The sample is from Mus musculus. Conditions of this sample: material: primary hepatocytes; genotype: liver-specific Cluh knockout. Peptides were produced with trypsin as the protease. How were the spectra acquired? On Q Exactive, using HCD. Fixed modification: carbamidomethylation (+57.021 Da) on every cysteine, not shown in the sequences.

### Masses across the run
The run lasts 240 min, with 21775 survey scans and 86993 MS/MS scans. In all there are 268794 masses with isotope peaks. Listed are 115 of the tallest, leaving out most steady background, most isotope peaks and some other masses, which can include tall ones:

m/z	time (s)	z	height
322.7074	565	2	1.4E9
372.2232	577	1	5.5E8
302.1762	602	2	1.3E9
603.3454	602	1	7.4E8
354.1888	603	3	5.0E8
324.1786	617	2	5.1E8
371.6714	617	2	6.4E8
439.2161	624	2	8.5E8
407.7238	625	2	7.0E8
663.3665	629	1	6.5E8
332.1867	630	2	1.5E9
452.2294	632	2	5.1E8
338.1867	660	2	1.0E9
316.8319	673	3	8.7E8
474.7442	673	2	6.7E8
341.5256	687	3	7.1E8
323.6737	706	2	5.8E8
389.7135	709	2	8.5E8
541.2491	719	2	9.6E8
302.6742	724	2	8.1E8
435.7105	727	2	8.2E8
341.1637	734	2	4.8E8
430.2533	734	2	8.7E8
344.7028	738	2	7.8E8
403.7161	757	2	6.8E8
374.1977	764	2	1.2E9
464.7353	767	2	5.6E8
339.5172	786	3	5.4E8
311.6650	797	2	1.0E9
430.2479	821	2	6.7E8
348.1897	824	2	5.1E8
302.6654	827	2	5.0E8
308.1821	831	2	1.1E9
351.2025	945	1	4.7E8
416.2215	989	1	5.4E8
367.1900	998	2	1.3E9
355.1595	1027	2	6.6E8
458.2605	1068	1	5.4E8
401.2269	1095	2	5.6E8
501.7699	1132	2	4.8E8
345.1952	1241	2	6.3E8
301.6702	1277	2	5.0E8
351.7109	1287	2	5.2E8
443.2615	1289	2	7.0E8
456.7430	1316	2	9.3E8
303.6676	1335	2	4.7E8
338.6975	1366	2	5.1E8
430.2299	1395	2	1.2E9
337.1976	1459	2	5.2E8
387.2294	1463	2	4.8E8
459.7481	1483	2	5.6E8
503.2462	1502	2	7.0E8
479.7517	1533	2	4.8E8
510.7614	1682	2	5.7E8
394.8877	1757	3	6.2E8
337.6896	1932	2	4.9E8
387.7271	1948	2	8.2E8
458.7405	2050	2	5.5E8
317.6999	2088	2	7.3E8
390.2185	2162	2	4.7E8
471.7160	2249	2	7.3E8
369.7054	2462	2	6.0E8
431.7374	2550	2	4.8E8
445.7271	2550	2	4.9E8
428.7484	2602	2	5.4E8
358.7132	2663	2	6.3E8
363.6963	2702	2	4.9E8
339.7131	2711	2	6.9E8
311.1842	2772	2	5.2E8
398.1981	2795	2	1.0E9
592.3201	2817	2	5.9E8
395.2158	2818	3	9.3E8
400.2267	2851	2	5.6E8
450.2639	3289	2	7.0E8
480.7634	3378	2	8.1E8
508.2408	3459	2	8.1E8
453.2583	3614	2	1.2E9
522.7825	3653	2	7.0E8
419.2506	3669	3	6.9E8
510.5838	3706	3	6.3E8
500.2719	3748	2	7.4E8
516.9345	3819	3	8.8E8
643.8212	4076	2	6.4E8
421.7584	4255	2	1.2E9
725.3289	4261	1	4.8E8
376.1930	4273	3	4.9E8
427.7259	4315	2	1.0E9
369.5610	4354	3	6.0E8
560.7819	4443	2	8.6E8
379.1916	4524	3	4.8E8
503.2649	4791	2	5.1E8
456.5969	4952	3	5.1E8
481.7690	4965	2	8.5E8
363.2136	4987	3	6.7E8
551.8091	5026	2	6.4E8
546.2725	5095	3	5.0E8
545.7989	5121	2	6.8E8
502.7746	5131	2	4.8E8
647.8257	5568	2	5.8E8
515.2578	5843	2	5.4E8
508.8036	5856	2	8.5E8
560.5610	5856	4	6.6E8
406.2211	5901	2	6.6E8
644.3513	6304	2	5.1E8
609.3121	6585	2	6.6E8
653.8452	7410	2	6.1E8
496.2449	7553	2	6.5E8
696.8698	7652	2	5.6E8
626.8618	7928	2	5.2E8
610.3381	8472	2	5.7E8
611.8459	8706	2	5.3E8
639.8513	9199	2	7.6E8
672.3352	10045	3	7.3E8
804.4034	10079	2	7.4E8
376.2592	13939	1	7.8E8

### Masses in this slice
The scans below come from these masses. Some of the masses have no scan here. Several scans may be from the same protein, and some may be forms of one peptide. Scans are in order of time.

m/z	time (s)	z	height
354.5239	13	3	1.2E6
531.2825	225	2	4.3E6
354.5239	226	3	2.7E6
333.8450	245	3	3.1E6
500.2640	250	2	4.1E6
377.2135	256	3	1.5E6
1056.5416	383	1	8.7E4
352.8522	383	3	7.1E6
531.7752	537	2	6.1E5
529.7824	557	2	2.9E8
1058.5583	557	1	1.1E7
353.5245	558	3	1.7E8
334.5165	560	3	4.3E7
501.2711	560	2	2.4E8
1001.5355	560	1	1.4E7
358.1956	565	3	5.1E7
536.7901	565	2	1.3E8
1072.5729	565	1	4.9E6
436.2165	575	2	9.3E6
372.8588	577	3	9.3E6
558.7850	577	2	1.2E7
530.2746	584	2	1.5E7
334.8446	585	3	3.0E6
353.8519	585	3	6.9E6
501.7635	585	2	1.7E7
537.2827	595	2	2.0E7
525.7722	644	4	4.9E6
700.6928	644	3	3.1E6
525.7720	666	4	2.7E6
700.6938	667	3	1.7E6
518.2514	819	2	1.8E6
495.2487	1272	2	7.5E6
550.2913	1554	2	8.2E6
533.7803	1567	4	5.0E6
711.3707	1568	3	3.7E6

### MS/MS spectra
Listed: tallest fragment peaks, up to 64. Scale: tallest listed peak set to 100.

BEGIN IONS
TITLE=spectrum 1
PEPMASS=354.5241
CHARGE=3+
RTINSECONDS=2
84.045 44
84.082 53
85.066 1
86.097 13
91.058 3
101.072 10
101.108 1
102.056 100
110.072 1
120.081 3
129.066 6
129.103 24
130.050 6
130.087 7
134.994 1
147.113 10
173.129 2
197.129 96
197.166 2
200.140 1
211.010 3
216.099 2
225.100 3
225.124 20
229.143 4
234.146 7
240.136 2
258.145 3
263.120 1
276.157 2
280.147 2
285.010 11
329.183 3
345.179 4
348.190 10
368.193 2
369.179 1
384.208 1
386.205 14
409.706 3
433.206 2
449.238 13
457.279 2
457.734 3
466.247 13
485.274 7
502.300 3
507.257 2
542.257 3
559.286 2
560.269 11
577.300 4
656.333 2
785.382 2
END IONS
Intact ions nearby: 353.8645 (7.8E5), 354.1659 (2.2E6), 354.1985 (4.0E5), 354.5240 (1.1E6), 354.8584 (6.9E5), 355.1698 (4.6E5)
Matches:
  KAEGVQSQSK - confident
Ions assigned: immonium E (102.056), immonium K-NH3 (84.082), immonium E-H2O (84.045), y1-H2O (129.103), y4^2 (225.124), b4 (386.205), y4 (449.238), y5-NH3 (560.269), immonium Q (101.072), y1 (147.113), b5 (485.274), y2 (234.146), y1-NH3 (130.087), y5 (577.300), y3-NH3 (345.179), b3 (329.183), b4-H2O (368.193), y5-H2O (559.286), a5 (457.279), y5-H2O^2 (280.147), a1 (101.108), b2 (200.140), b4-NH3 (369.179)

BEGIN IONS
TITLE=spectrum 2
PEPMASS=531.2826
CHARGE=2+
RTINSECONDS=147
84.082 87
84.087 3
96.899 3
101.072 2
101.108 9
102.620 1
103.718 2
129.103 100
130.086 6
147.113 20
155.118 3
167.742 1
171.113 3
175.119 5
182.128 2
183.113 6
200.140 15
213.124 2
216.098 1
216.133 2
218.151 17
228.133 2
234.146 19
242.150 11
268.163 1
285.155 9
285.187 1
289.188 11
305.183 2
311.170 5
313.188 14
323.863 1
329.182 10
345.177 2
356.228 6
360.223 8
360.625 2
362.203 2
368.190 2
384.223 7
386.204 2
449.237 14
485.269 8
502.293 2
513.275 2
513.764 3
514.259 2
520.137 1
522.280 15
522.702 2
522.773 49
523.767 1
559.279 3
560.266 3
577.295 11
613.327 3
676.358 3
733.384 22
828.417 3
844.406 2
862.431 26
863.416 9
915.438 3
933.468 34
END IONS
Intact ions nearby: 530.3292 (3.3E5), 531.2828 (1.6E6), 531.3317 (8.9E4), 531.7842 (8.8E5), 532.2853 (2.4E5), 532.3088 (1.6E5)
The same neutral mass as scan 1, in a different charge state, but 2 min later. Recurring here: that scan's b2, b3, b4, b5, y1, y2, y4 and y5.
Matches:
  KAEGVQSQSK - confident
Ions assigned: y1-H2O (129.103), immonium K-NH3 (84.082), prec-NH3^2 (522.773), y9 (933.468), y8 (862.431), y7 (733.384), y1 (147.113), y2 (234.146), prec-H2O^2 (522.280), b2 (200.140), y4 (449.237), y5 (577.295), b3 (329.182), a1 (101.108), internal GVQ (285.155), b5 (485.269), b2-NH3 (183.113), y1-NH3 (130.086), b3-H2O (311.170), y6 (676.358), y5-H2O (559.279), b8 (828.417), b6 (613.327), b9 (915.438), y5-NH3 (560.266), y8-H2O (844.406), b4-H2O (368.190), y3-NH3 (345.177), b4 (386.204), immonium Q (101.072), y2-H2O (216.133), y3 (362.203), b2-H2O (182.128), internal VQ (228.133), internal QS (216.098)

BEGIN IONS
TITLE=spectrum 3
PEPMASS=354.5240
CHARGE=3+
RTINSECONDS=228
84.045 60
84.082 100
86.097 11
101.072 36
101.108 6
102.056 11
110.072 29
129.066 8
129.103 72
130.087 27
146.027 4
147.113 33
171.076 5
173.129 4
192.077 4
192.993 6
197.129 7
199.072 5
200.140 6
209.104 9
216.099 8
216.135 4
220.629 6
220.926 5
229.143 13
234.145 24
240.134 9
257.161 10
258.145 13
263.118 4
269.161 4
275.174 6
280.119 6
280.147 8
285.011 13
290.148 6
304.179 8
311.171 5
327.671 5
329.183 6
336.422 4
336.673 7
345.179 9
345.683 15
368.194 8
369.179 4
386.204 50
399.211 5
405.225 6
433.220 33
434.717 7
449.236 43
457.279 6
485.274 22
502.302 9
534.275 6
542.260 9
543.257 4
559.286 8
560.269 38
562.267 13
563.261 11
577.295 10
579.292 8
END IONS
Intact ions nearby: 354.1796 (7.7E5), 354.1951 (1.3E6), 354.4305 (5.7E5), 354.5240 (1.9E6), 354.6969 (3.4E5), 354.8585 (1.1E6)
Same precursor as scan 1, but 4 min later. Shared peaks include that scan's b2, b3, b4, b5, y1, y2, y4 and y5.
Matches:
  KAEGVQSQSK - confident
Ions assigned: immonium K-NH3 (84.082), y1-H2O (129.103), immonium E-H2O (84.045), b4 (386.204), y4 (449.236), y5-NH3 (560.269), immonium Q (101.072), y1 (147.113), y1-NH3 (130.087), y2 (234.145), b5 (485.274), immonium E (102.056), y5 (577.295), y3-NH3 (345.179), y5-H2O^2 (280.147), y5-H2O (559.286), b4-H2O (368.194), b3 (329.183), a1 (101.108), a5 (457.279), b2 (200.140), b3-H2O (311.171), y2-H2O (216.135), b4-NH3 (369.179)

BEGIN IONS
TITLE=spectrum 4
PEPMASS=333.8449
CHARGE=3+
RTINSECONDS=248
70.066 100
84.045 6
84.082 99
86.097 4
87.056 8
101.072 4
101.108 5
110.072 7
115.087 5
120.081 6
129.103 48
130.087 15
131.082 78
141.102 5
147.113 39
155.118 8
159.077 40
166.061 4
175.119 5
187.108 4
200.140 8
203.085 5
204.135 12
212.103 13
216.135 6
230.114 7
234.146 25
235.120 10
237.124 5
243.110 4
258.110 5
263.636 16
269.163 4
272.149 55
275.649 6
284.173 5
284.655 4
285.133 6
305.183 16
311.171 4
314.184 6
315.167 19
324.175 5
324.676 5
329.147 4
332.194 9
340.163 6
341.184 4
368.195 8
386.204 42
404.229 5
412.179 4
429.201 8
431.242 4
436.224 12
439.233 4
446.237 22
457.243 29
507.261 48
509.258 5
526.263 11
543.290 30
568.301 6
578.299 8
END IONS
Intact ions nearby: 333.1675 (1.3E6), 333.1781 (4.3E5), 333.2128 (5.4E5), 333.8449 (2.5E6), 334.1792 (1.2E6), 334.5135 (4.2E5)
Matches:
  KAEGAPNQGK - confident
Ions assigned: immonium P (70.066), immonium K-NH3 (84.082), y5^2 (272.149), y1-H2O (129.103), b4 (386.204), y1 (147.113), y5 (543.290), b5 (457.243), y4 (446.237), y3-NH3 (315.167), y5-NH3^2 (263.636), y1-NH3 (130.087), internal PN (212.103), y2 (204.135), y5-NH3 (526.263), y3 (332.194), immonium N (87.056), b2 (200.140), b4-H2O (368.195), internal PNQ (340.163), immonium E-H2O (84.045), y3-H2O (314.184), internal AEG (258.110), a1 (101.108), y2-NH3 (187.108), b3-H2O (311.171), immonium Q (101.072), internal AEGA (329.147), internal NQ (243.110), b5-H2O (439.233)

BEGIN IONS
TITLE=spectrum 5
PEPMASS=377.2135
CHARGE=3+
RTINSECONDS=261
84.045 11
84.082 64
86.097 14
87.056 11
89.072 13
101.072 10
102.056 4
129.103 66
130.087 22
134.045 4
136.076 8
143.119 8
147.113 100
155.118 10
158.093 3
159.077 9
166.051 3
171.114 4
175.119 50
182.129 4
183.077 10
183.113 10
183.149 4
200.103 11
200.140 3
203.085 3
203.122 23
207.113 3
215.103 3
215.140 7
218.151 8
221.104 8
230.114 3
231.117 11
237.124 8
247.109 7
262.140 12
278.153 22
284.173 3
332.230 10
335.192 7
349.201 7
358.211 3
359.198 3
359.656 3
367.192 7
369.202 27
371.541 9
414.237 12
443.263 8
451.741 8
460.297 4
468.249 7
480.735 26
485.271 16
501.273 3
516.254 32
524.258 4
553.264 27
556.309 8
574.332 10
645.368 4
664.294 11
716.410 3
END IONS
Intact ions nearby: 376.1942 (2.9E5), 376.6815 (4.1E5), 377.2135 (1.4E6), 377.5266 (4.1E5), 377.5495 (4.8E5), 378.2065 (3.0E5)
Matches:
  KVDAAANQGKK - probable
Ions assigned: y1 (147.113), y1-H2O (129.103), immonium K-NH3 (84.082), y1-NH3 (130.087), b5 (485.271), b4 (414.237), immonium Q-NH3 (84.045), immonium N (87.056), y3 (332.230), y5 (574.332), immonium Q (101.072), prec-NH3^3 (371.541), y4-NH3 (443.263), y9^2 (451.741), b6 (556.309), b5-NH3 (468.249), y6 (645.368), y10^2 (501.273), y7 (716.410)

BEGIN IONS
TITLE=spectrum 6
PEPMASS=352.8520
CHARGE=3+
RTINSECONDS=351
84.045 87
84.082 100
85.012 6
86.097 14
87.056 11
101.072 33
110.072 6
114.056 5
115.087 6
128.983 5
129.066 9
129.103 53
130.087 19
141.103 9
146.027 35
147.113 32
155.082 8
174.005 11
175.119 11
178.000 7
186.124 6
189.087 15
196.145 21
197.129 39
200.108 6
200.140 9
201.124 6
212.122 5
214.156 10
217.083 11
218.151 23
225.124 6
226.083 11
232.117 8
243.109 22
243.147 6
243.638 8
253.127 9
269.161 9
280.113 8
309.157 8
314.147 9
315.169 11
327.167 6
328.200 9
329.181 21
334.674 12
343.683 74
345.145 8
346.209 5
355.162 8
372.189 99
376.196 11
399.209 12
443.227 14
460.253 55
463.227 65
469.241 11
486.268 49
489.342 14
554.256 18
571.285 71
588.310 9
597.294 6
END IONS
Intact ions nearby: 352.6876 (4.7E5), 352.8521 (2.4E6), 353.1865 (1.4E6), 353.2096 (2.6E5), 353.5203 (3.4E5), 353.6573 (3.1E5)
Matches:
  KGEGPQNQAK - confident
Ions assigned: immonium K-NH3 (84.082), b4 (372.189), immonium E-H2O (84.045), y5-NH3 (571.285), y4 (460.253), y1-H2O (129.103), immonium Q (101.072), y1 (147.113), y2 (218.151), y3-NH3 (329.181), y1-NH3 (130.087), y4-NH3 (443.227), y6-NH3^2 (334.674), immonium N (87.056), b3 (315.169), b5 (469.241), y3-H2O (328.200), y5 (588.310), y2-H2O (200.140), internal NQA (314.147), b4-NH3 (355.162), y2-NH3 (201.124), b2 (186.124), y3 (346.209)

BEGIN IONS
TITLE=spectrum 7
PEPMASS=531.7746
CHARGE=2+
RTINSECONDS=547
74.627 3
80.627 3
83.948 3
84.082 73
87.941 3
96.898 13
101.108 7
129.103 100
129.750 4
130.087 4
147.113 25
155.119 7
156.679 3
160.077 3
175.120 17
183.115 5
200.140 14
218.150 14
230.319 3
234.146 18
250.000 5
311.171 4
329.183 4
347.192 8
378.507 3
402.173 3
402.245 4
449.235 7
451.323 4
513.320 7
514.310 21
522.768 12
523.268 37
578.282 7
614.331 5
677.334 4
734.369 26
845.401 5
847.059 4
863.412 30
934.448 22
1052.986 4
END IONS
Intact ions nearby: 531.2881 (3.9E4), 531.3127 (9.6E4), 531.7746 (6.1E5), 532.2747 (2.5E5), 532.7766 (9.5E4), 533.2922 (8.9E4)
Against scan 2, this peptide measures about 0.98 Da heavier. The peaks in common include that scan's b2, b3, y1, y2 and y4. Shifted by that mass: that scan's y5 to 578.282, y7 to 734.369, y8 to 863.412, y9 to 934.448.
Matches:
  KAEGVQ[+0.9840]SQSK - probable
Ions assigned: y1-H2O (129.103), immonium K-NH3 (84.082), prec-NH3^2 (523.268), y8 (863.412), y7 (734.369), y1 (147.113), y9 (934.448), y2 (234.146), b2 (200.140), prec-H2O^2 (522.768), y4 (449.235), a1 (101.108), y5 (578.282), y8-H2O (845.401), b2-NH3 (183.115), b3-H2O (311.171), b3 (329.183), y1-NH3 (130.087)

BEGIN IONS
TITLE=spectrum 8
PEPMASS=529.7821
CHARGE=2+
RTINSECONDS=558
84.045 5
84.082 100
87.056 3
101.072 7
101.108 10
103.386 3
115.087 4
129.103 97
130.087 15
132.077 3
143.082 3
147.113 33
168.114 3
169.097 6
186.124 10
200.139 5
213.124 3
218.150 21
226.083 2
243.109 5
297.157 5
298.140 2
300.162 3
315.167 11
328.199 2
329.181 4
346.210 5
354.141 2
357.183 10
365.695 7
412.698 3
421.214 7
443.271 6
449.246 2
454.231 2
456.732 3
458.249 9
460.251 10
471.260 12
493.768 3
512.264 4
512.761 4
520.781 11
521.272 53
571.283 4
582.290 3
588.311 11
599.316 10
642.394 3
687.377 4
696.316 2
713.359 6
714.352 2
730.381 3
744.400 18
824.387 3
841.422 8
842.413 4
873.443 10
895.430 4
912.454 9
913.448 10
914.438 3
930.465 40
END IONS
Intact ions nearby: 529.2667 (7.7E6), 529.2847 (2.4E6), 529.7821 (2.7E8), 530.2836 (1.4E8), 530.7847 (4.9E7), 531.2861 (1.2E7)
Matches:
  KGEGVQNQAK - confident
Ions assigned: immonium K-NH3 (84.082), y1-H2O (129.103), prec-NH3^2 (521.272), y9 (930.465), y1 (147.113), y2 (218.150), y7 (744.400), y1-NH3 (130.087), b5 (471.260), b3 (315.167), prec-H2O^2 (520.781), y5 (588.311), a1 (101.108), b6 (599.316), y4 (460.251), y9-NH3 (913.448), b2 (186.124), y8 (873.443), b7^2 (357.183), b9 (912.454), b8 (841.422), b8^2 (421.214), immonium Q (101.072), b2-NH3 (169.097), b7 (713.359), b3-H2O (297.157), y2-H2O (200.139), immonium E-H2O (84.045), internal QN (243.109), y3 (346.210), y6 (687.377), b9-NH3 (895.430), y5-NH3 (571.283), y3-NH3 (329.181), b6^2 (300.162), b8-NH3^2 (412.698), b6-NH3 (582.290), b2-H2O (168.114), b9^2 (456.732), b8-NH3 (824.387), immonium N (87.056), b5-NH3 (454.231), b3-NH3 (298.140), y3-H2O (328.199)

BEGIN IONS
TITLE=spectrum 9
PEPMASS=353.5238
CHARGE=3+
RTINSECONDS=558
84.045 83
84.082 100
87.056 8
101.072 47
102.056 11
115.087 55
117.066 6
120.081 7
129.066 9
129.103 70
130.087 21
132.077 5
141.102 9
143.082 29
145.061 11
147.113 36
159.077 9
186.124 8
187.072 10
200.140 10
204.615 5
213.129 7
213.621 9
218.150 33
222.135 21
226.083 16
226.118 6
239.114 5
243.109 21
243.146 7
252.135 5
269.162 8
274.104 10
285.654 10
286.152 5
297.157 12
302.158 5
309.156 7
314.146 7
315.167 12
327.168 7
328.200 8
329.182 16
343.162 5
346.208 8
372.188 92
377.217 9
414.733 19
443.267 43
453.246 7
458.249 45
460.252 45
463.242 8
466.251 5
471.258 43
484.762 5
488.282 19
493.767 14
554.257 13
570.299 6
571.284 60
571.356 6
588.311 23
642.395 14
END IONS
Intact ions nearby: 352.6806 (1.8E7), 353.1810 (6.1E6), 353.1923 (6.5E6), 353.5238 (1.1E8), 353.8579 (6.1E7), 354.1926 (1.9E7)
Same neutral mass as scan 8, in a different charge state and at about the same time. Recurring here: scan 8's b2, b3, b5, y1, y2, y3, y4 and y5.
Matches:
  KGEGVQNQAK - confident
Ions assigned: immonium K-NH3 (84.082), b4 (372.188), immonium E-H2O (84.045), y1-H2O (129.103), y5-NH3 (571.284), immonium Q (101.072), y4 (460.252), b5 (471.258), y1 (147.113), y2 (218.150), y5 (588.311), y1-NH3 (130.087), y3-NH3 (329.182), b3 (315.167), b3-H2O (297.157), immonium E (102.056), y2-H2O (200.140), y3 (346.208), immonium N (87.056), y3-H2O (328.200), b2 (186.124), b5-H2O (453.246), internal NQA (314.146), internal GEGV (343.162)

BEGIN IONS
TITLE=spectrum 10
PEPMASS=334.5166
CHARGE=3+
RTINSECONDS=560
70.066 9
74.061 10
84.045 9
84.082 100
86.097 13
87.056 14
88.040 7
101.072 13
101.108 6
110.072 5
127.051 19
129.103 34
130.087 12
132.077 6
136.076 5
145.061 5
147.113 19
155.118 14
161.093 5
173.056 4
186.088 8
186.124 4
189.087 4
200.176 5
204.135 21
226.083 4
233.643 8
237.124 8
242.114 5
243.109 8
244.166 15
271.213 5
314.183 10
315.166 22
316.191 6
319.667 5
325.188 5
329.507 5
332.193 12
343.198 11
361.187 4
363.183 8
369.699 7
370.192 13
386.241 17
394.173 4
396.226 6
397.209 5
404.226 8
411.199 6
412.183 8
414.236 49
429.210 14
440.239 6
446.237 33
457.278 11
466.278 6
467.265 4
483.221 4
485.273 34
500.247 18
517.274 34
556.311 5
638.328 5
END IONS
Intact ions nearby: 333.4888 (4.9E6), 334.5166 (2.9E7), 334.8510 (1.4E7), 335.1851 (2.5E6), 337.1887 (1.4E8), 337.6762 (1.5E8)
Compared with scan 5, this peptide measures about 128.09 Da lighter. Recurring here: scan 5's b4, b5, b6 and y1. Moved by the same mass: scan 5's y3 to 204.135 (y2 here), y5 to 446.237 (y4 here), y6 to 517.274 (y5 here).
Matches:
  KVDAAANQGK - confident
Ions assigned: immonium K-NH3 (84.082), b4 (414.236), y1-H2O (129.103), b5 (485.273), y5 (517.274), y4 (446.237), y3-NH3 (315.166), y2 (204.135), y1 (147.113), y5-NH3 (500.247), a4 (386.241), immonium N (87.056), y4-NH3 (429.210), immonium Q (101.072), y1-NH3 (130.087), y3 (332.193), a5 (457.278), b3 (343.198), y1^2 (74.061), y3-H2O (314.183), immonium Q-NH3 (84.045), internal AN (186.088), internal NQ (243.109), immonium D (88.040), b4-H2O (396.226), a1 (101.108), a2 (200.176), b3-H2O (325.188), b6 (556.311), b4-NH3 (397.209), y2-H2O (186.124), b5-H2O (467.265)

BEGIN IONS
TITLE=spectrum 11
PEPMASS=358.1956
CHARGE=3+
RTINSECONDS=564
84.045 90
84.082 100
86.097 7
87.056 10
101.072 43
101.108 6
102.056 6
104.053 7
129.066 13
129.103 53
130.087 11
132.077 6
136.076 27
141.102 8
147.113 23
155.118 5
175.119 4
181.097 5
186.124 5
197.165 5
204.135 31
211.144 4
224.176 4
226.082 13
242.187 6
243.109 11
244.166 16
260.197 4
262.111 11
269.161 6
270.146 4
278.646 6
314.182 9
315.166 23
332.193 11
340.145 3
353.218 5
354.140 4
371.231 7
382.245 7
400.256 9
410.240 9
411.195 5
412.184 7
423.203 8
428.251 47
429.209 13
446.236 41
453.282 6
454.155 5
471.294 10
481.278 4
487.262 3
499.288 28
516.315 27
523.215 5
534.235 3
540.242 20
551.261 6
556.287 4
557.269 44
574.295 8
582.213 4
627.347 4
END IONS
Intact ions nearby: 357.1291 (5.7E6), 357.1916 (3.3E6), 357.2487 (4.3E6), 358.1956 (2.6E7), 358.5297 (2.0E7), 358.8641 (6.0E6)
Matches:
  KIEGAQNQGK - confident
Ions assigned: immonium K-NH3 (84.082), immonium E-H2O (84.045), y1-H2O (129.103), b4 (428.251), y5-NH3 (557.269), immonium Q (101.072), y4 (446.236), y2 (204.135), b5 (499.288), y3-NH3 (315.166), y1 (147.113), y4-NH3 (429.209), y3 (332.193), y1-NH3 (130.087), a5 (471.294), immonium N (87.056), y3-H2O (314.182), a4 (400.256), b4-H2O (410.240), y5 (574.295), immonium L/I (86.097), b3 (371.231), b2 (242.187), immonium E (102.056), a1 (101.108), y2-H2O (186.124), b3-H2O (353.218), b2-H2O (224.176), b5-H2O (481.278), b6 (627.347)

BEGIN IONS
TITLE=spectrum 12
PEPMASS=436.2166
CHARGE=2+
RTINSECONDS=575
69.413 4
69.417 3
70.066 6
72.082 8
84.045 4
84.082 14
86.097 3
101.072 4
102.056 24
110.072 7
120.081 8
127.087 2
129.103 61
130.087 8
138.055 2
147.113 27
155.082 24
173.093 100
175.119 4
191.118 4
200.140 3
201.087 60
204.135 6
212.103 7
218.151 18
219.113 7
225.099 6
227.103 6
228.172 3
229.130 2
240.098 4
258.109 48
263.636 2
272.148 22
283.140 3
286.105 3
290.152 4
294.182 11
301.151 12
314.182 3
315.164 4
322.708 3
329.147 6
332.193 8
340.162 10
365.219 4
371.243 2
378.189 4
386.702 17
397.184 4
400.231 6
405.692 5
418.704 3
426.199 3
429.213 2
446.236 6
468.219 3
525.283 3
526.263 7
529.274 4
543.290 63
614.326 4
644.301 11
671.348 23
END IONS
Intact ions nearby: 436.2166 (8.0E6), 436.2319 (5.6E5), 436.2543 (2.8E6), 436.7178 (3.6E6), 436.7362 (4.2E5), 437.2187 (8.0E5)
Compared with scan 4, this peptide measures about 128.09 Da lighter. The peaks in common include that scan's y1, y2, y3, y4, y5 and y5^2. Shifted by that mass: scan 4's b4 to 258.109 (b3 here), b5 to 329.147 (b4 here).
Matches:
  AEGAPNQGK - confident
Ions assigned: a2 (173.093), y5 (543.290), y1-H2O (129.103), b2 (201.087), b3 (258.109), y1 (147.113), immonium E (102.056), y7 (671.348), y5^2 (272.148), immonium K-NH3 (84.082), a4 (301.151), internal PNQ (340.162), y3 (332.193), y1-NH3 (130.087), internal PN (212.103), y5-NH3 (526.263), y4 (446.236), immonium P (70.066), y2 (204.135), b4 (329.147), immonium E-H2O (84.045), y3-NH3 (315.164), internal PNQG (397.184), b3-H2O (240.098), immonium Q (101.072), y6 (614.326), y3-H2O (314.182), b5 (426.199), internal APN (283.140), y4-NH3 (429.213), y5-NH3^2 (263.636)

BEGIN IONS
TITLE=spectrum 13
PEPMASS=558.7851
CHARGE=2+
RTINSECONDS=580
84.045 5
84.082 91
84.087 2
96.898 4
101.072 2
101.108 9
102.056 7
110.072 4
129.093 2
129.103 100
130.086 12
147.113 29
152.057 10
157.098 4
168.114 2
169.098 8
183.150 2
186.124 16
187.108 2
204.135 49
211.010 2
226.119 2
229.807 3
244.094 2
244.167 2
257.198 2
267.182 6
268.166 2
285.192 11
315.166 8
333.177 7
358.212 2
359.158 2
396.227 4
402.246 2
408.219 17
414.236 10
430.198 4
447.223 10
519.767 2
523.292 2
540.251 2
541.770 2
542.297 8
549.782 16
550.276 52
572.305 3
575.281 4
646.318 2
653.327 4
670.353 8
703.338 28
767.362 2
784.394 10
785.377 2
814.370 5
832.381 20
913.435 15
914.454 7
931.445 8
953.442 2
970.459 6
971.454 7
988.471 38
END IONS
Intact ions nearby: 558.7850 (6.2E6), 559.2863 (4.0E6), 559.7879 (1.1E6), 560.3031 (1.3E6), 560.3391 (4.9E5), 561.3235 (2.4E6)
Matches:
  KGVEGAQNQ[+0.9840]GK - confident
Ions assigned: y1-H2O (129.103), immonium K-NH3 (84.082), prec-NH3^2 (550.276), y2 (204.135), y10 (988.471), y1 (147.113), y7 (703.338), y8 (832.381), b2 (186.124), prec-H2O^2 (549.782), b9 (913.435), y1-NH3 (130.086), b3 (285.192), b4 (414.236), b8 (784.394), y4 (447.223), a1 (101.108), y3-H2O (315.166), b2-NH3 (169.098), b6 (542.297), b7 (670.353), y9 (931.445), y3 (333.177), immonium E (102.056), y10-NH3 (971.454), b10 (970.459), b3-H2O (267.182), immonium E-H2O (84.045), y8-H2O (814.370), b4-H2O (396.227), y4-NH3 (430.198), internal GV (157.098), y5 (575.281), b7-NH3 (653.327), b3-NH3 (268.166), b10-NH3 (953.442), b2-H2O (168.114), y6 (646.318), internal NQ[+0.9840] (244.094), y2-NH3 (187.108), immonium Q (101.072), b8-NH3 (767.362), a3 (257.198)

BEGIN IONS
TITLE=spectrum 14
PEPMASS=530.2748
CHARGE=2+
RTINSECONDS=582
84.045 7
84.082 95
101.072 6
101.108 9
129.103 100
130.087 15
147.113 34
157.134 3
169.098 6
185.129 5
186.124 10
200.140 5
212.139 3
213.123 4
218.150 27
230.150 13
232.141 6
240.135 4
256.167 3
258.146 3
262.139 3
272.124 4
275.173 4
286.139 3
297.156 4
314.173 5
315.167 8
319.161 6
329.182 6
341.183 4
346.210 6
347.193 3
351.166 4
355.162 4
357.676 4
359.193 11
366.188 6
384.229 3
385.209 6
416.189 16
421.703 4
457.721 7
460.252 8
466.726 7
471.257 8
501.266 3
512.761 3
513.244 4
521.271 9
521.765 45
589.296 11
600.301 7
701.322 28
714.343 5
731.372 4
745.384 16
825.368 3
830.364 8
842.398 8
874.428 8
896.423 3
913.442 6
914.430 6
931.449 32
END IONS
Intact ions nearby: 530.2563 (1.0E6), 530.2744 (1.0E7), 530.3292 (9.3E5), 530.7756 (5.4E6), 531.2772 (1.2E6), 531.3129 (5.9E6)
Relative to scan 8, this peptide measures about 0.99 Da heavier. Shared peaks include scan 8's b2, b3, b5, y1, y2, y3 and y4. Moved by the same mass, divided by the ion's charge: scan 8's b6 to 600.301, b7 to 714.343, b7^2 to 357.676, b8 to 842.398, b8^2 to 421.703.
Matches:
  KGEGVQ[+0.9840]NQAK - confident
Ions assigned: y1-H2O (129.103), immonium K-NH3 (84.082), prec-NH3^2 (521.765), y1 (147.113), y9 (931.449), y2 (218.150), y7 (745.384), y1-NH3 (130.087), y5 (589.296), b2 (186.124), a1 (101.108), prec-H2O^2 (521.271), b8 (842.398), y4 (460.252), b3 (315.167), b5 (471.257), y8 (874.428), immonium E-H2O (84.045), b6 (600.301), y3-NH3 (329.182), y3 (346.210), b9 (913.442), y9-NH3 (914.430), immonium Q (101.072), b2-NH3 (169.098), b7 (714.343), y2-H2O (200.140), b7^2 (357.676), b8^2 (421.703), b4-NH3 (355.162), b3-H2O (297.156), internal EGV (286.139), b8-NH3 (825.368)

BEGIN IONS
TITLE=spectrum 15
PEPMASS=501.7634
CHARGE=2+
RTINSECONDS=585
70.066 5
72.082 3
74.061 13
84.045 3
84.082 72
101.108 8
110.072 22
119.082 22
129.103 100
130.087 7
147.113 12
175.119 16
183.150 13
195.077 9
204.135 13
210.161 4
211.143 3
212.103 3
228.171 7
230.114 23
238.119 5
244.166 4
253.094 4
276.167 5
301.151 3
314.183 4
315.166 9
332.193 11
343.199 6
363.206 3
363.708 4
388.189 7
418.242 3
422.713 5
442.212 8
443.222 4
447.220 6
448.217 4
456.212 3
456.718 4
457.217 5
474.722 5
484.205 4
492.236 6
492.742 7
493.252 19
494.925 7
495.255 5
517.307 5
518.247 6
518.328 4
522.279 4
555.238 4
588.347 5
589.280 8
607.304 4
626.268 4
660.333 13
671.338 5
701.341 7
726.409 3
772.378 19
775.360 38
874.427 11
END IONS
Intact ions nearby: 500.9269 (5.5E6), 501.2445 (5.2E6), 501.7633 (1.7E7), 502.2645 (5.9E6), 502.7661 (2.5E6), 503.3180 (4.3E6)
Against scan 10, this peptide measures about 0.98 Da heavier. Shared peaks include that scan's b3, y1, y2 and y3. Shifted by that mass: that scan's y4 to 447.220.
Matches:
  KVDAAAN[+0.9840]QGK - confident
Ions assigned: y1-H2O (129.103), immonium K-NH3 (84.082), y8 (775.360), prec-NH3^2 (493.252), y7 (660.333), y2 (204.135), y1 (147.113), y3 (332.193), y9 (874.427), y3-NH3 (315.166), a1 (101.108), b2 (228.171), y1-NH3 (130.087), y4 (447.220), b3 (343.199), b7 (671.338), y3-H2O (314.183), b2-H2O (210.161), immonium Q-NH3 (84.045), b2-NH3 (211.143), immonium V (72.082)

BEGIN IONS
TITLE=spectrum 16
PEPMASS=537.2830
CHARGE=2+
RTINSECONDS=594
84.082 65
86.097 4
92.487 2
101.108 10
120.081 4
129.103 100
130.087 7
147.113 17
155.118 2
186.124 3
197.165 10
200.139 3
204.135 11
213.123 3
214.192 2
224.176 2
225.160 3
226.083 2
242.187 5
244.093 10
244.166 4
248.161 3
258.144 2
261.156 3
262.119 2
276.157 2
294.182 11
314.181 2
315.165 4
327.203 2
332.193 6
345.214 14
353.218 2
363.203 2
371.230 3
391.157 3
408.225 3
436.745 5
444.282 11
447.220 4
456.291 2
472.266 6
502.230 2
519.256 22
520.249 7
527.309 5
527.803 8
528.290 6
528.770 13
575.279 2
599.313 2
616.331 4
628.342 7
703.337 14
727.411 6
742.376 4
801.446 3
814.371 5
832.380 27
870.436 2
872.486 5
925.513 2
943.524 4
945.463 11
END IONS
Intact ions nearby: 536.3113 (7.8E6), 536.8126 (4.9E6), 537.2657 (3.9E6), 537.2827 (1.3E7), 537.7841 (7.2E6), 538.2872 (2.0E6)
Compared with scan 11, this peptide measures about 0.99 Da heavier. The peaks in common include scan 11's b2, b3, y1, y2 and y3. Shifted by that mass: that scan's y4 to 447.220, y5 to 575.279.
Matches:
  KIEGAQN[+0.9840]QGK - likely
  KIEGAQ[+0.9840]NQGK - unlikely
Ions assigned for the leading candidate: y1-H2O (129.103), immonium K-NH3 (84.082), y8 (832.380), y1 (147.113), y7 (703.337), prec-NH3^2 (528.770), y9 (945.463), y2 (204.135), a1 (101.108), y1-NH3 (130.087), y3 (332.193), b2 (242.187), y8-H2O (814.371), b7 (742.376), immonium L/I (86.097), y4 (447.220), y3-NH3 (315.165), b3 (371.230), b2-NH3 (225.160), y2-H2O (186.124), y3-H2O (314.181), b2-H2O (224.176), a2 (214.192), y5 (575.279), b8 (870.436), b3-H2O (353.218)

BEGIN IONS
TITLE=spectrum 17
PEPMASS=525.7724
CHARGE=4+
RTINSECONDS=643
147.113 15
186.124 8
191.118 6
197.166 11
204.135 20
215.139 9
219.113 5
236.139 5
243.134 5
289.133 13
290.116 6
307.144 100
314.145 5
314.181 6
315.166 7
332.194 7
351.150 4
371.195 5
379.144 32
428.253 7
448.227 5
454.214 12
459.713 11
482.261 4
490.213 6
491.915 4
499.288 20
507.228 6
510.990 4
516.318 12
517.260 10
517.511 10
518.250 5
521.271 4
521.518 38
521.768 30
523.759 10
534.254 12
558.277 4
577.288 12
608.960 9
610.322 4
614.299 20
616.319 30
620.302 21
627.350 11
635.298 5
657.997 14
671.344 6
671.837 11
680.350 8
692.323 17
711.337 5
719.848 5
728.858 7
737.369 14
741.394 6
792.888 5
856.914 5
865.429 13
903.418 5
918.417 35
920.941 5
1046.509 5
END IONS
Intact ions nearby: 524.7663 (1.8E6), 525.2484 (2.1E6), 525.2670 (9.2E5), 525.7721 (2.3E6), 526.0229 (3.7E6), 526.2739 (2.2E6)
Relative to scan 11, the neutral mass is about 1027.50 Da heavier. Recurring here: scan 11's b4, b5, b6, y1, y2 and y3.
Matches:
  KIEGAQNQGKKPEGTSN[+0.9840]QGK - probable
  KIEGAQNQGKKPEGTSNQ[+0.9840]GK - unlikely
Ions assigned for the leading candidate: prec-NH3^4 (521.518), y9 (918.417), y12^2 (616.319), prec-NH3^4 isotope (521.768), y18^3 (620.302), y2 (204.135), b5 (499.288), y7 (692.323), y1 (147.113), y14^2 (737.369), y19^3 (657.997), y17^2 (865.429), y5 (534.254), y17^3 (577.288), y9^2 (459.713), y13-NH3^2 (671.837), b6 (627.350), y10^2 (523.759), internal IE-CO (215.139), y2-H2O (186.124), y13^2 (680.350), y14-NH3^2 (728.858), y3-NH3 (315.166), y3 (332.194), b4 (428.253), b7 (741.394), y13-H2O^2 (671.344), b6^2 (314.181), internal AQN (314.145), b7^2 (371.195), y6 (635.298), y18-H2O^2 (920.941), internal IE (243.134), y15-NH3^2 (792.888), y10 (1046.509), y17-NH3^2 (856.914), y16^3 (558.277), b5-NH3 (482.261), b6-NH3 (610.322), prec-H2O^4 (521.271), y14^3 (491.915)

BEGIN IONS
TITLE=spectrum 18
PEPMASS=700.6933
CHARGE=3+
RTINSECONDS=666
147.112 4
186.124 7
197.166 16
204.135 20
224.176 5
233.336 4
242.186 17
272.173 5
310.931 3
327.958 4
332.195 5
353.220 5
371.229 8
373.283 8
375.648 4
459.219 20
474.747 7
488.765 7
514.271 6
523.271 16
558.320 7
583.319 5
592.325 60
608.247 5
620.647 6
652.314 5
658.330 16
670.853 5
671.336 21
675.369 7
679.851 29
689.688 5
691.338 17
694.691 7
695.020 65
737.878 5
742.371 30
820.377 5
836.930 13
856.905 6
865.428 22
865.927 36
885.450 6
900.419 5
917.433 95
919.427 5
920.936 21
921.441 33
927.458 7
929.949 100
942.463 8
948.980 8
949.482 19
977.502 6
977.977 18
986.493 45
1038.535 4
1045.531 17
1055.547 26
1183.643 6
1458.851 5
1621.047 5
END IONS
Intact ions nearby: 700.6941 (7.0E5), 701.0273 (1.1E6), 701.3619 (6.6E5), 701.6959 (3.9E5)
The same neutral mass as scan 17, at another charge and at about the same time. A modification may sit on another residue here, which would move the fragments between the two sites. Shared peaks include that scan's y1, y2, y3 and y17^2.
Matches:
  KIEGAQN[+0.9840]QGKKPEGTSNQGK - likely
  KIEGAQ[+0.9840]NQGKKPEGTSNQGK - unlikely
Ions assigned for the leading candidate: y18^2 (929.949), y9 (917.433), prec-NH3^3 (695.020), b11^2 (592.325), y19^2 (986.493), y17^2 isotope (865.927), y18-NH3^2 (921.441), b7 (742.371), y13^2 (679.851), b10 (1055.547), y17^2 (865.428), y13-NH3^2 (671.336), y18-H2O^2 (920.936), y2 (204.135), y9^2 (459.219), y19-NH3^2 (977.977), y10 (1045.531), b2 (242.186), y7 (691.338), y10^2 (523.271), y16^2 (836.930), b3 (371.229), b18^2 (948.980), prec-H2O^3 (694.691), b9 (927.458), y2-H2O (186.124), b11 (1183.643), y10-H2O^2 (514.271), y17-NH3^2 (856.905), b19^2 (977.502), b11-H2O^2 (583.319), y3 (332.195), y13-H2O^2 (670.853), b2-H2O (224.176), y9-NH3 (900.419), y8 (820.377), b3-H2O (353.220), b10-NH3 (1038.535), y1 (147.112)

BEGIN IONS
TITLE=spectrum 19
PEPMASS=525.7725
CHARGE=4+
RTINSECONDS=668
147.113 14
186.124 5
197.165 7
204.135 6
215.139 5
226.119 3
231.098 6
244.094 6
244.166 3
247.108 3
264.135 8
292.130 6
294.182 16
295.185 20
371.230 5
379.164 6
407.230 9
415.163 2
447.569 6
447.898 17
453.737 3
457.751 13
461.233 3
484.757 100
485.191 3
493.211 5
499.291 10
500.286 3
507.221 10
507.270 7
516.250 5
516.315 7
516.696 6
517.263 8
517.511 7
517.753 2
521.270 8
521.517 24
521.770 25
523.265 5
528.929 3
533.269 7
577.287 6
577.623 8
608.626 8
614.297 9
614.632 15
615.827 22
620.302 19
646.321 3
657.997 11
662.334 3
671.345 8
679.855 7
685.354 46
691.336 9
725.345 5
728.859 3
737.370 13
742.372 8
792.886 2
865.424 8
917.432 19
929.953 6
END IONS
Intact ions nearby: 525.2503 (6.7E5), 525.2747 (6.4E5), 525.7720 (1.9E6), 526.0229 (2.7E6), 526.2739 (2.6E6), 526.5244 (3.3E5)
The same precursor as scan 17 and at about the same time. A modification may sit on another residue here, which would move the fragments between the two sites. The peaks in common include that scan's b5, y1, y2, y14^2, y17^2, y17^3, y18^3 and y19^3.
Matches:
  KIEGAQN[+0.9840]QGKKPEGTSNQGK - probable
Ions assigned: prec-NH3^4 isotope (521.770), prec-NH3^4 (521.517), y12^2 (615.827), y9 (917.432), y18^3 (620.302), y1 (147.113), y14^2 (737.370), y19^3 (657.997), b5 (499.291), y7 (691.336), y13-NH3^2 (671.345), y17^2 (865.424), y17^3 isotope (577.623), b7 (742.372), prec-H2O^4 (521.270), y13^2 (679.855), y5 (533.269), y2 (204.135), y18^2 (929.953), y17^3 (577.287), y2-H2O (186.124), b7-NH3 (725.345), b3 (371.230), y10^2 (523.265), y14-NH3^2 (728.859), y15-NH3^2 (792.886)

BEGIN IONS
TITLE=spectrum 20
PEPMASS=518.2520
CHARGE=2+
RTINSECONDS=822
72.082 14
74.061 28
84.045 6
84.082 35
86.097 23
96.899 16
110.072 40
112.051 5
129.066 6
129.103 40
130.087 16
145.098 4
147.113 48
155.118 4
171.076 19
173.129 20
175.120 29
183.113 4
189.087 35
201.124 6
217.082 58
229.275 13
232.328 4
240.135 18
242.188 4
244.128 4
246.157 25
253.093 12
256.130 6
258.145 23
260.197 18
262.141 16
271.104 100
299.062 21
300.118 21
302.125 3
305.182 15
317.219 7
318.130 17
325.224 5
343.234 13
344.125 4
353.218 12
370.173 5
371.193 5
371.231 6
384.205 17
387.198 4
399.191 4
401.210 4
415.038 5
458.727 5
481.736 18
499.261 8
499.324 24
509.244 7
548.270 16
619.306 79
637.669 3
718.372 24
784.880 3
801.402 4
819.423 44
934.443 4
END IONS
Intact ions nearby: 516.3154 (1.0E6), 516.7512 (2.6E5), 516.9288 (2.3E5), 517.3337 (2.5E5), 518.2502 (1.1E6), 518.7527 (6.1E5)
Matches:
  TDTVANQ[+0.9840]GTK - likely
  TDTVAN[+0.9840]QGTK - unlikely
Ions assigned for the leading candidate: y6 (619.306), b2 (217.082), y1 (147.113), y8 (819.423), y1-H2O (129.103), immonium K-NH3 (84.082), a2 (189.087), a1 (74.061), y7 (718.372), b3-H2O (300.118), internal TV-CO (173.129), b3 (318.130), y5 (548.270), y1-NH3 (130.087), y3 (305.182), immonium V (72.082), prec-H2O^2 (509.244), internal TV (201.124), y9-H2O^2 (458.727), y9 (934.443), b4-H2O (399.191), internal TV-H2O (183.113), y8-H2O^2 (401.210)

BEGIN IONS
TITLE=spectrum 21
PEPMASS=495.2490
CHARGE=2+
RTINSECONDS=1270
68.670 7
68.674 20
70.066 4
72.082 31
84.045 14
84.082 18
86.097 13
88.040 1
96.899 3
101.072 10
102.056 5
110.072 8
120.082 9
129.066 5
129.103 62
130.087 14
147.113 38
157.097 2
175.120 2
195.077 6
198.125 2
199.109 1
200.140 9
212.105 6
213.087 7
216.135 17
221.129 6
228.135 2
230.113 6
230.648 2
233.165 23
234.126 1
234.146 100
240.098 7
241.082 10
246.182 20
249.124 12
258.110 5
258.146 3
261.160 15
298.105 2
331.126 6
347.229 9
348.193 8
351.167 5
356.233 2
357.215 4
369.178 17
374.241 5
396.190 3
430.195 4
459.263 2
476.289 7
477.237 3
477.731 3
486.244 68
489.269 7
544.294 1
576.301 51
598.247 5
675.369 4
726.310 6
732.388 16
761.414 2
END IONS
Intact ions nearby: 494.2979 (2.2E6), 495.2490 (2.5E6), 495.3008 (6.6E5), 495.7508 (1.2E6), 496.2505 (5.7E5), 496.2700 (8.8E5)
Matches:
  QEGVSN[+0.9840]QVK - confident
Ions assigned: prec-H2O^2 (486.244), y1-H2O (129.103), y5 (576.301), y1 (147.113), immonium V (72.082), y2 (246.182), immonium K-NH3 (84.082), y7 (732.388), y1-NH3 (130.087), immonium E-H2O (84.045), b2-NH3 (241.082), a1 (101.072), internal QV-CO (200.140), b2-H2O (240.098), y4 (489.269), internal SN[+0.9840]Q (331.126), b7-H2O (726.310), a2 (230.113), b2 (258.110), b6-H2O (598.247), y3 (374.241), immonium E (102.056), internal VSN[+0.9840]Q (430.195), y3-NH3 (357.215), y6 (675.369), b4-H2O (396.190), internal GV (157.097), y3-H2O (356.233), b3-NH3 (298.105), internal QV (228.135)

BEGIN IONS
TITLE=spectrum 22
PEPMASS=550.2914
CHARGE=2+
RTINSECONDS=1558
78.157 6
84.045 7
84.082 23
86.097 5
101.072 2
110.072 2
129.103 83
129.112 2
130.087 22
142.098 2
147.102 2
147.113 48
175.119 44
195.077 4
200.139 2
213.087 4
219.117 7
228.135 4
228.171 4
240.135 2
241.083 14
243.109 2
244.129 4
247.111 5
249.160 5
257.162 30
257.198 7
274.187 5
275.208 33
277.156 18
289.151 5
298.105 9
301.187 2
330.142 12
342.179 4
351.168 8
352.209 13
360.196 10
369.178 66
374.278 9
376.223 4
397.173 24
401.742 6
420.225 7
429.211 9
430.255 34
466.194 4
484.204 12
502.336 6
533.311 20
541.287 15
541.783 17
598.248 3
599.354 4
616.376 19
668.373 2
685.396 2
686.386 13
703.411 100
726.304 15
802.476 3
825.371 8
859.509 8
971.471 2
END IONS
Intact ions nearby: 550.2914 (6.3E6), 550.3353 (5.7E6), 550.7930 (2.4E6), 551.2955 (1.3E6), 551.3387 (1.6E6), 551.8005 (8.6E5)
Matches:
  [-17.0265]-QEGVSNQVKK - confident
Ions assigned: y6 (703.411), y1-H2O (129.103), a4 (369.178), y1 (147.113), y8^2 (430.255), y2 (275.208), b4 (397.173), immonium K-NH3 (84.082), y1-NH3 (130.087), y5 (616.376), prec-NH3^2 (541.783), prec-H2O^2 (541.287), b7 (726.304), b2 (241.083), y6^2 (352.209), y6-NH3 (686.386), internal SNQ (330.142), b5 (484.204), y3 (374.278), b3 (298.105), internal VSNQ (429.211), b8 (825.371), y8 (859.509), y2-H2O (257.198), a1 (84.045), y7^2 (401.742), y4 (502.336), internal GVS (244.129), y5-NH3 (599.354), internal NQV (342.179), b5-H2O (466.194), internal VK (228.171), internal QV (228.135), a2 (213.087), y7 (802.476), b6 (598.248), internal QV-CO (200.139), immonium Q (101.072), internal NQ (243.109), y6-H2O (685.396)

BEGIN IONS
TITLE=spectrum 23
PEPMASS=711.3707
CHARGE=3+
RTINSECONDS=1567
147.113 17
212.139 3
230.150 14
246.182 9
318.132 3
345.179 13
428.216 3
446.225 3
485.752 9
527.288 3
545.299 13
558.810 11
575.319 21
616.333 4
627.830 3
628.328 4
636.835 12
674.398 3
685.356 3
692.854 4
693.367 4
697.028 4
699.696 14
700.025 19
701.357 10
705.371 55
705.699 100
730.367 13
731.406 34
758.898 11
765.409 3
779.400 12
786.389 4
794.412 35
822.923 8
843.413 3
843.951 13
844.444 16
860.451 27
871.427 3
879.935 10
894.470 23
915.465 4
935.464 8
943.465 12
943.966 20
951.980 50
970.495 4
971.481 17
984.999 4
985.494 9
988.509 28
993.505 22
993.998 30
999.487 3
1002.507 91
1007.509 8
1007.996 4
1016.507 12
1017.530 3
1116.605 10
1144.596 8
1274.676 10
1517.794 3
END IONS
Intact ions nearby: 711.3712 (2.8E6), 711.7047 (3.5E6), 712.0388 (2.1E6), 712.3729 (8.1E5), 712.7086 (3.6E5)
Matches:
  KTDTVANQGTKQEGVSNQVK - confident
Ions assigned: prec-NH3^3 (705.699), y19^2 (1002.507), prec-H2O^3 (705.371), y18^2 (951.980), y15^2 (794.412), y7 (731.406), y19-NH3^2 (993.998), y9 (988.509), y8 (860.451), y17^2 (894.470), b19^2 (993.505), y5 (575.319), b18^2 (943.966), y1 (147.113), y9-NH3 (971.481), b2 (230.150), b7 (730.367), y16^2 (843.951), b5 (545.299), b3 (345.179), b10 (1016.507), b12^2 (636.835), y18-NH3^2 (943.465), b15^2 (779.400), y10^2 (558.810), y14^2 (758.898), y12 (1274.676), b17^2 (879.935), y10 (1116.605), b13^2 (701.357), y9-H2O^2 (485.752), b19-NH3^2 isotope (985.494), y2 (246.182), b11 (1144.596), b18-NH3^2 (935.464), b16^2 (822.923), b19-NH3^2 (984.999), y13-NH3^2 (693.367), y9-H2O (970.495), b12-NH3^2 (628.328), b9 (915.465), b6 (616.333), b17-NH3^2 (871.427), b5-H2O (527.288), b4 (446.225), b12-H2O^2 (627.830), b2-H2O (212.139), b4-H2O (428.216), internal TDT (318.132), y8-NH3 (843.413), b10-NH3 (999.487)

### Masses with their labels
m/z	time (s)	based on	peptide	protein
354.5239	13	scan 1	KAEGVQSQSK	Rrbp1
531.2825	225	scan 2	KAEGVQSQSK	Rrbp1
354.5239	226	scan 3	KAEGVQSQSK	Rrbp1
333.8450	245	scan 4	KAEGAPNQGK	Rrbp1
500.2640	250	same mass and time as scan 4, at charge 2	KAEGAPNQGK	Rrbp1
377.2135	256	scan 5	KVDAAANQGKK	Rrbp1
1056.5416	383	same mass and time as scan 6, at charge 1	KGEGPQNQAK	Rrbp1
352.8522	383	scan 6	KGEGPQNQAK	Rrbp1
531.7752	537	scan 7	KAEGVQ[+0.9840]SQSK	Rrbp1
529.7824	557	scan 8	KGEGVQNQAK	Rrbp1
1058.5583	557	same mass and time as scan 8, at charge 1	KGEGVQNQAK	Rrbp1
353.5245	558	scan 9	KGEGVQNQAK	Rrbp1
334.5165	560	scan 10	KVDAAANQGK	Rrbp1
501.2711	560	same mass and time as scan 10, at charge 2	KVDAAANQGK	Rrbp1
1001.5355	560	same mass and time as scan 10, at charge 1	KVDAAANQGK	Rrbp1
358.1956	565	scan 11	KIEGAQNQGK	Rrbp1
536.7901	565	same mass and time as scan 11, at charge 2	KIEGAQNQGK	Rrbp1
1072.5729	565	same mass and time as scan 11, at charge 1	KIEGAQNQGK	Rrbp1
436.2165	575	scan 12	AEGAPNQGK	Rrbp1
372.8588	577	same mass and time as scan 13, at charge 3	KGVEGAQNQ[+0.9840]GK	Rrbp1
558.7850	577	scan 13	KGVEGAQNQ[+0.9840]GK	Rrbp1
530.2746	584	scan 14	KGEGVQ[+0.9840]NQAK	Rrbp1
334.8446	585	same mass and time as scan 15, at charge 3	KVDAAAN[+0.9840]QGK	Rrbp1
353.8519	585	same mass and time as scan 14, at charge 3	KGEGVQ[+0.9840]NQAK	Rrbp1
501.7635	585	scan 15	KVDAAAN[+0.9840]QGK	Rrbp1
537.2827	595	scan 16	KIEGAQN[+0.9840]QGK (site uncertain)	Rrbp1
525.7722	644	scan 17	KIEGAQNQGKKPEGTSN[+0.9840]QGK (site uncertain)	Rrbp1
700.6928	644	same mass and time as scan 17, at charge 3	KIEGAQNQGKKPEGTSN[+0.9840]QGK (site uncertain)	Rrbp1
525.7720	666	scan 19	KIEGAQN[+0.9840]QGKKPEGTSNQGK	Rrbp1
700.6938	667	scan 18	KIEGAQN[+0.9840]QGKKPEGTSNQGK (site uncertain)	Rrbp1
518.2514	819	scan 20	TDTVANQ[+0.9840]GTK (site uncertain)	Rrbp1
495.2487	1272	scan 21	QEGVSN[+0.9840]QVK	Rrbp1
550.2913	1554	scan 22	[-17.0265]-QEGVSNQVKK	Rrbp1
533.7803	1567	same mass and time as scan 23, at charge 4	KTDTVANQGTKQEGVSNQVK	Rrbp1
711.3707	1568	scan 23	KTDTVANQGTKQEGVSNQVK	Rrbp1

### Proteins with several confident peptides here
- Scans 1, 2, 3, 4, 5, 6, 7, 8, 9, 10, 11, 12, 13, 14, 15, 16, 17, 18, 19, 20, 21, 22 and 23: 14 peptides of Ribosome-binding protein 1 (Rrbp1, Q99PL5). These scans cover residues 370-390, 431-450, 662-671, 702-711, 742-762, 772-781 and 792-802 of its 1605 residues.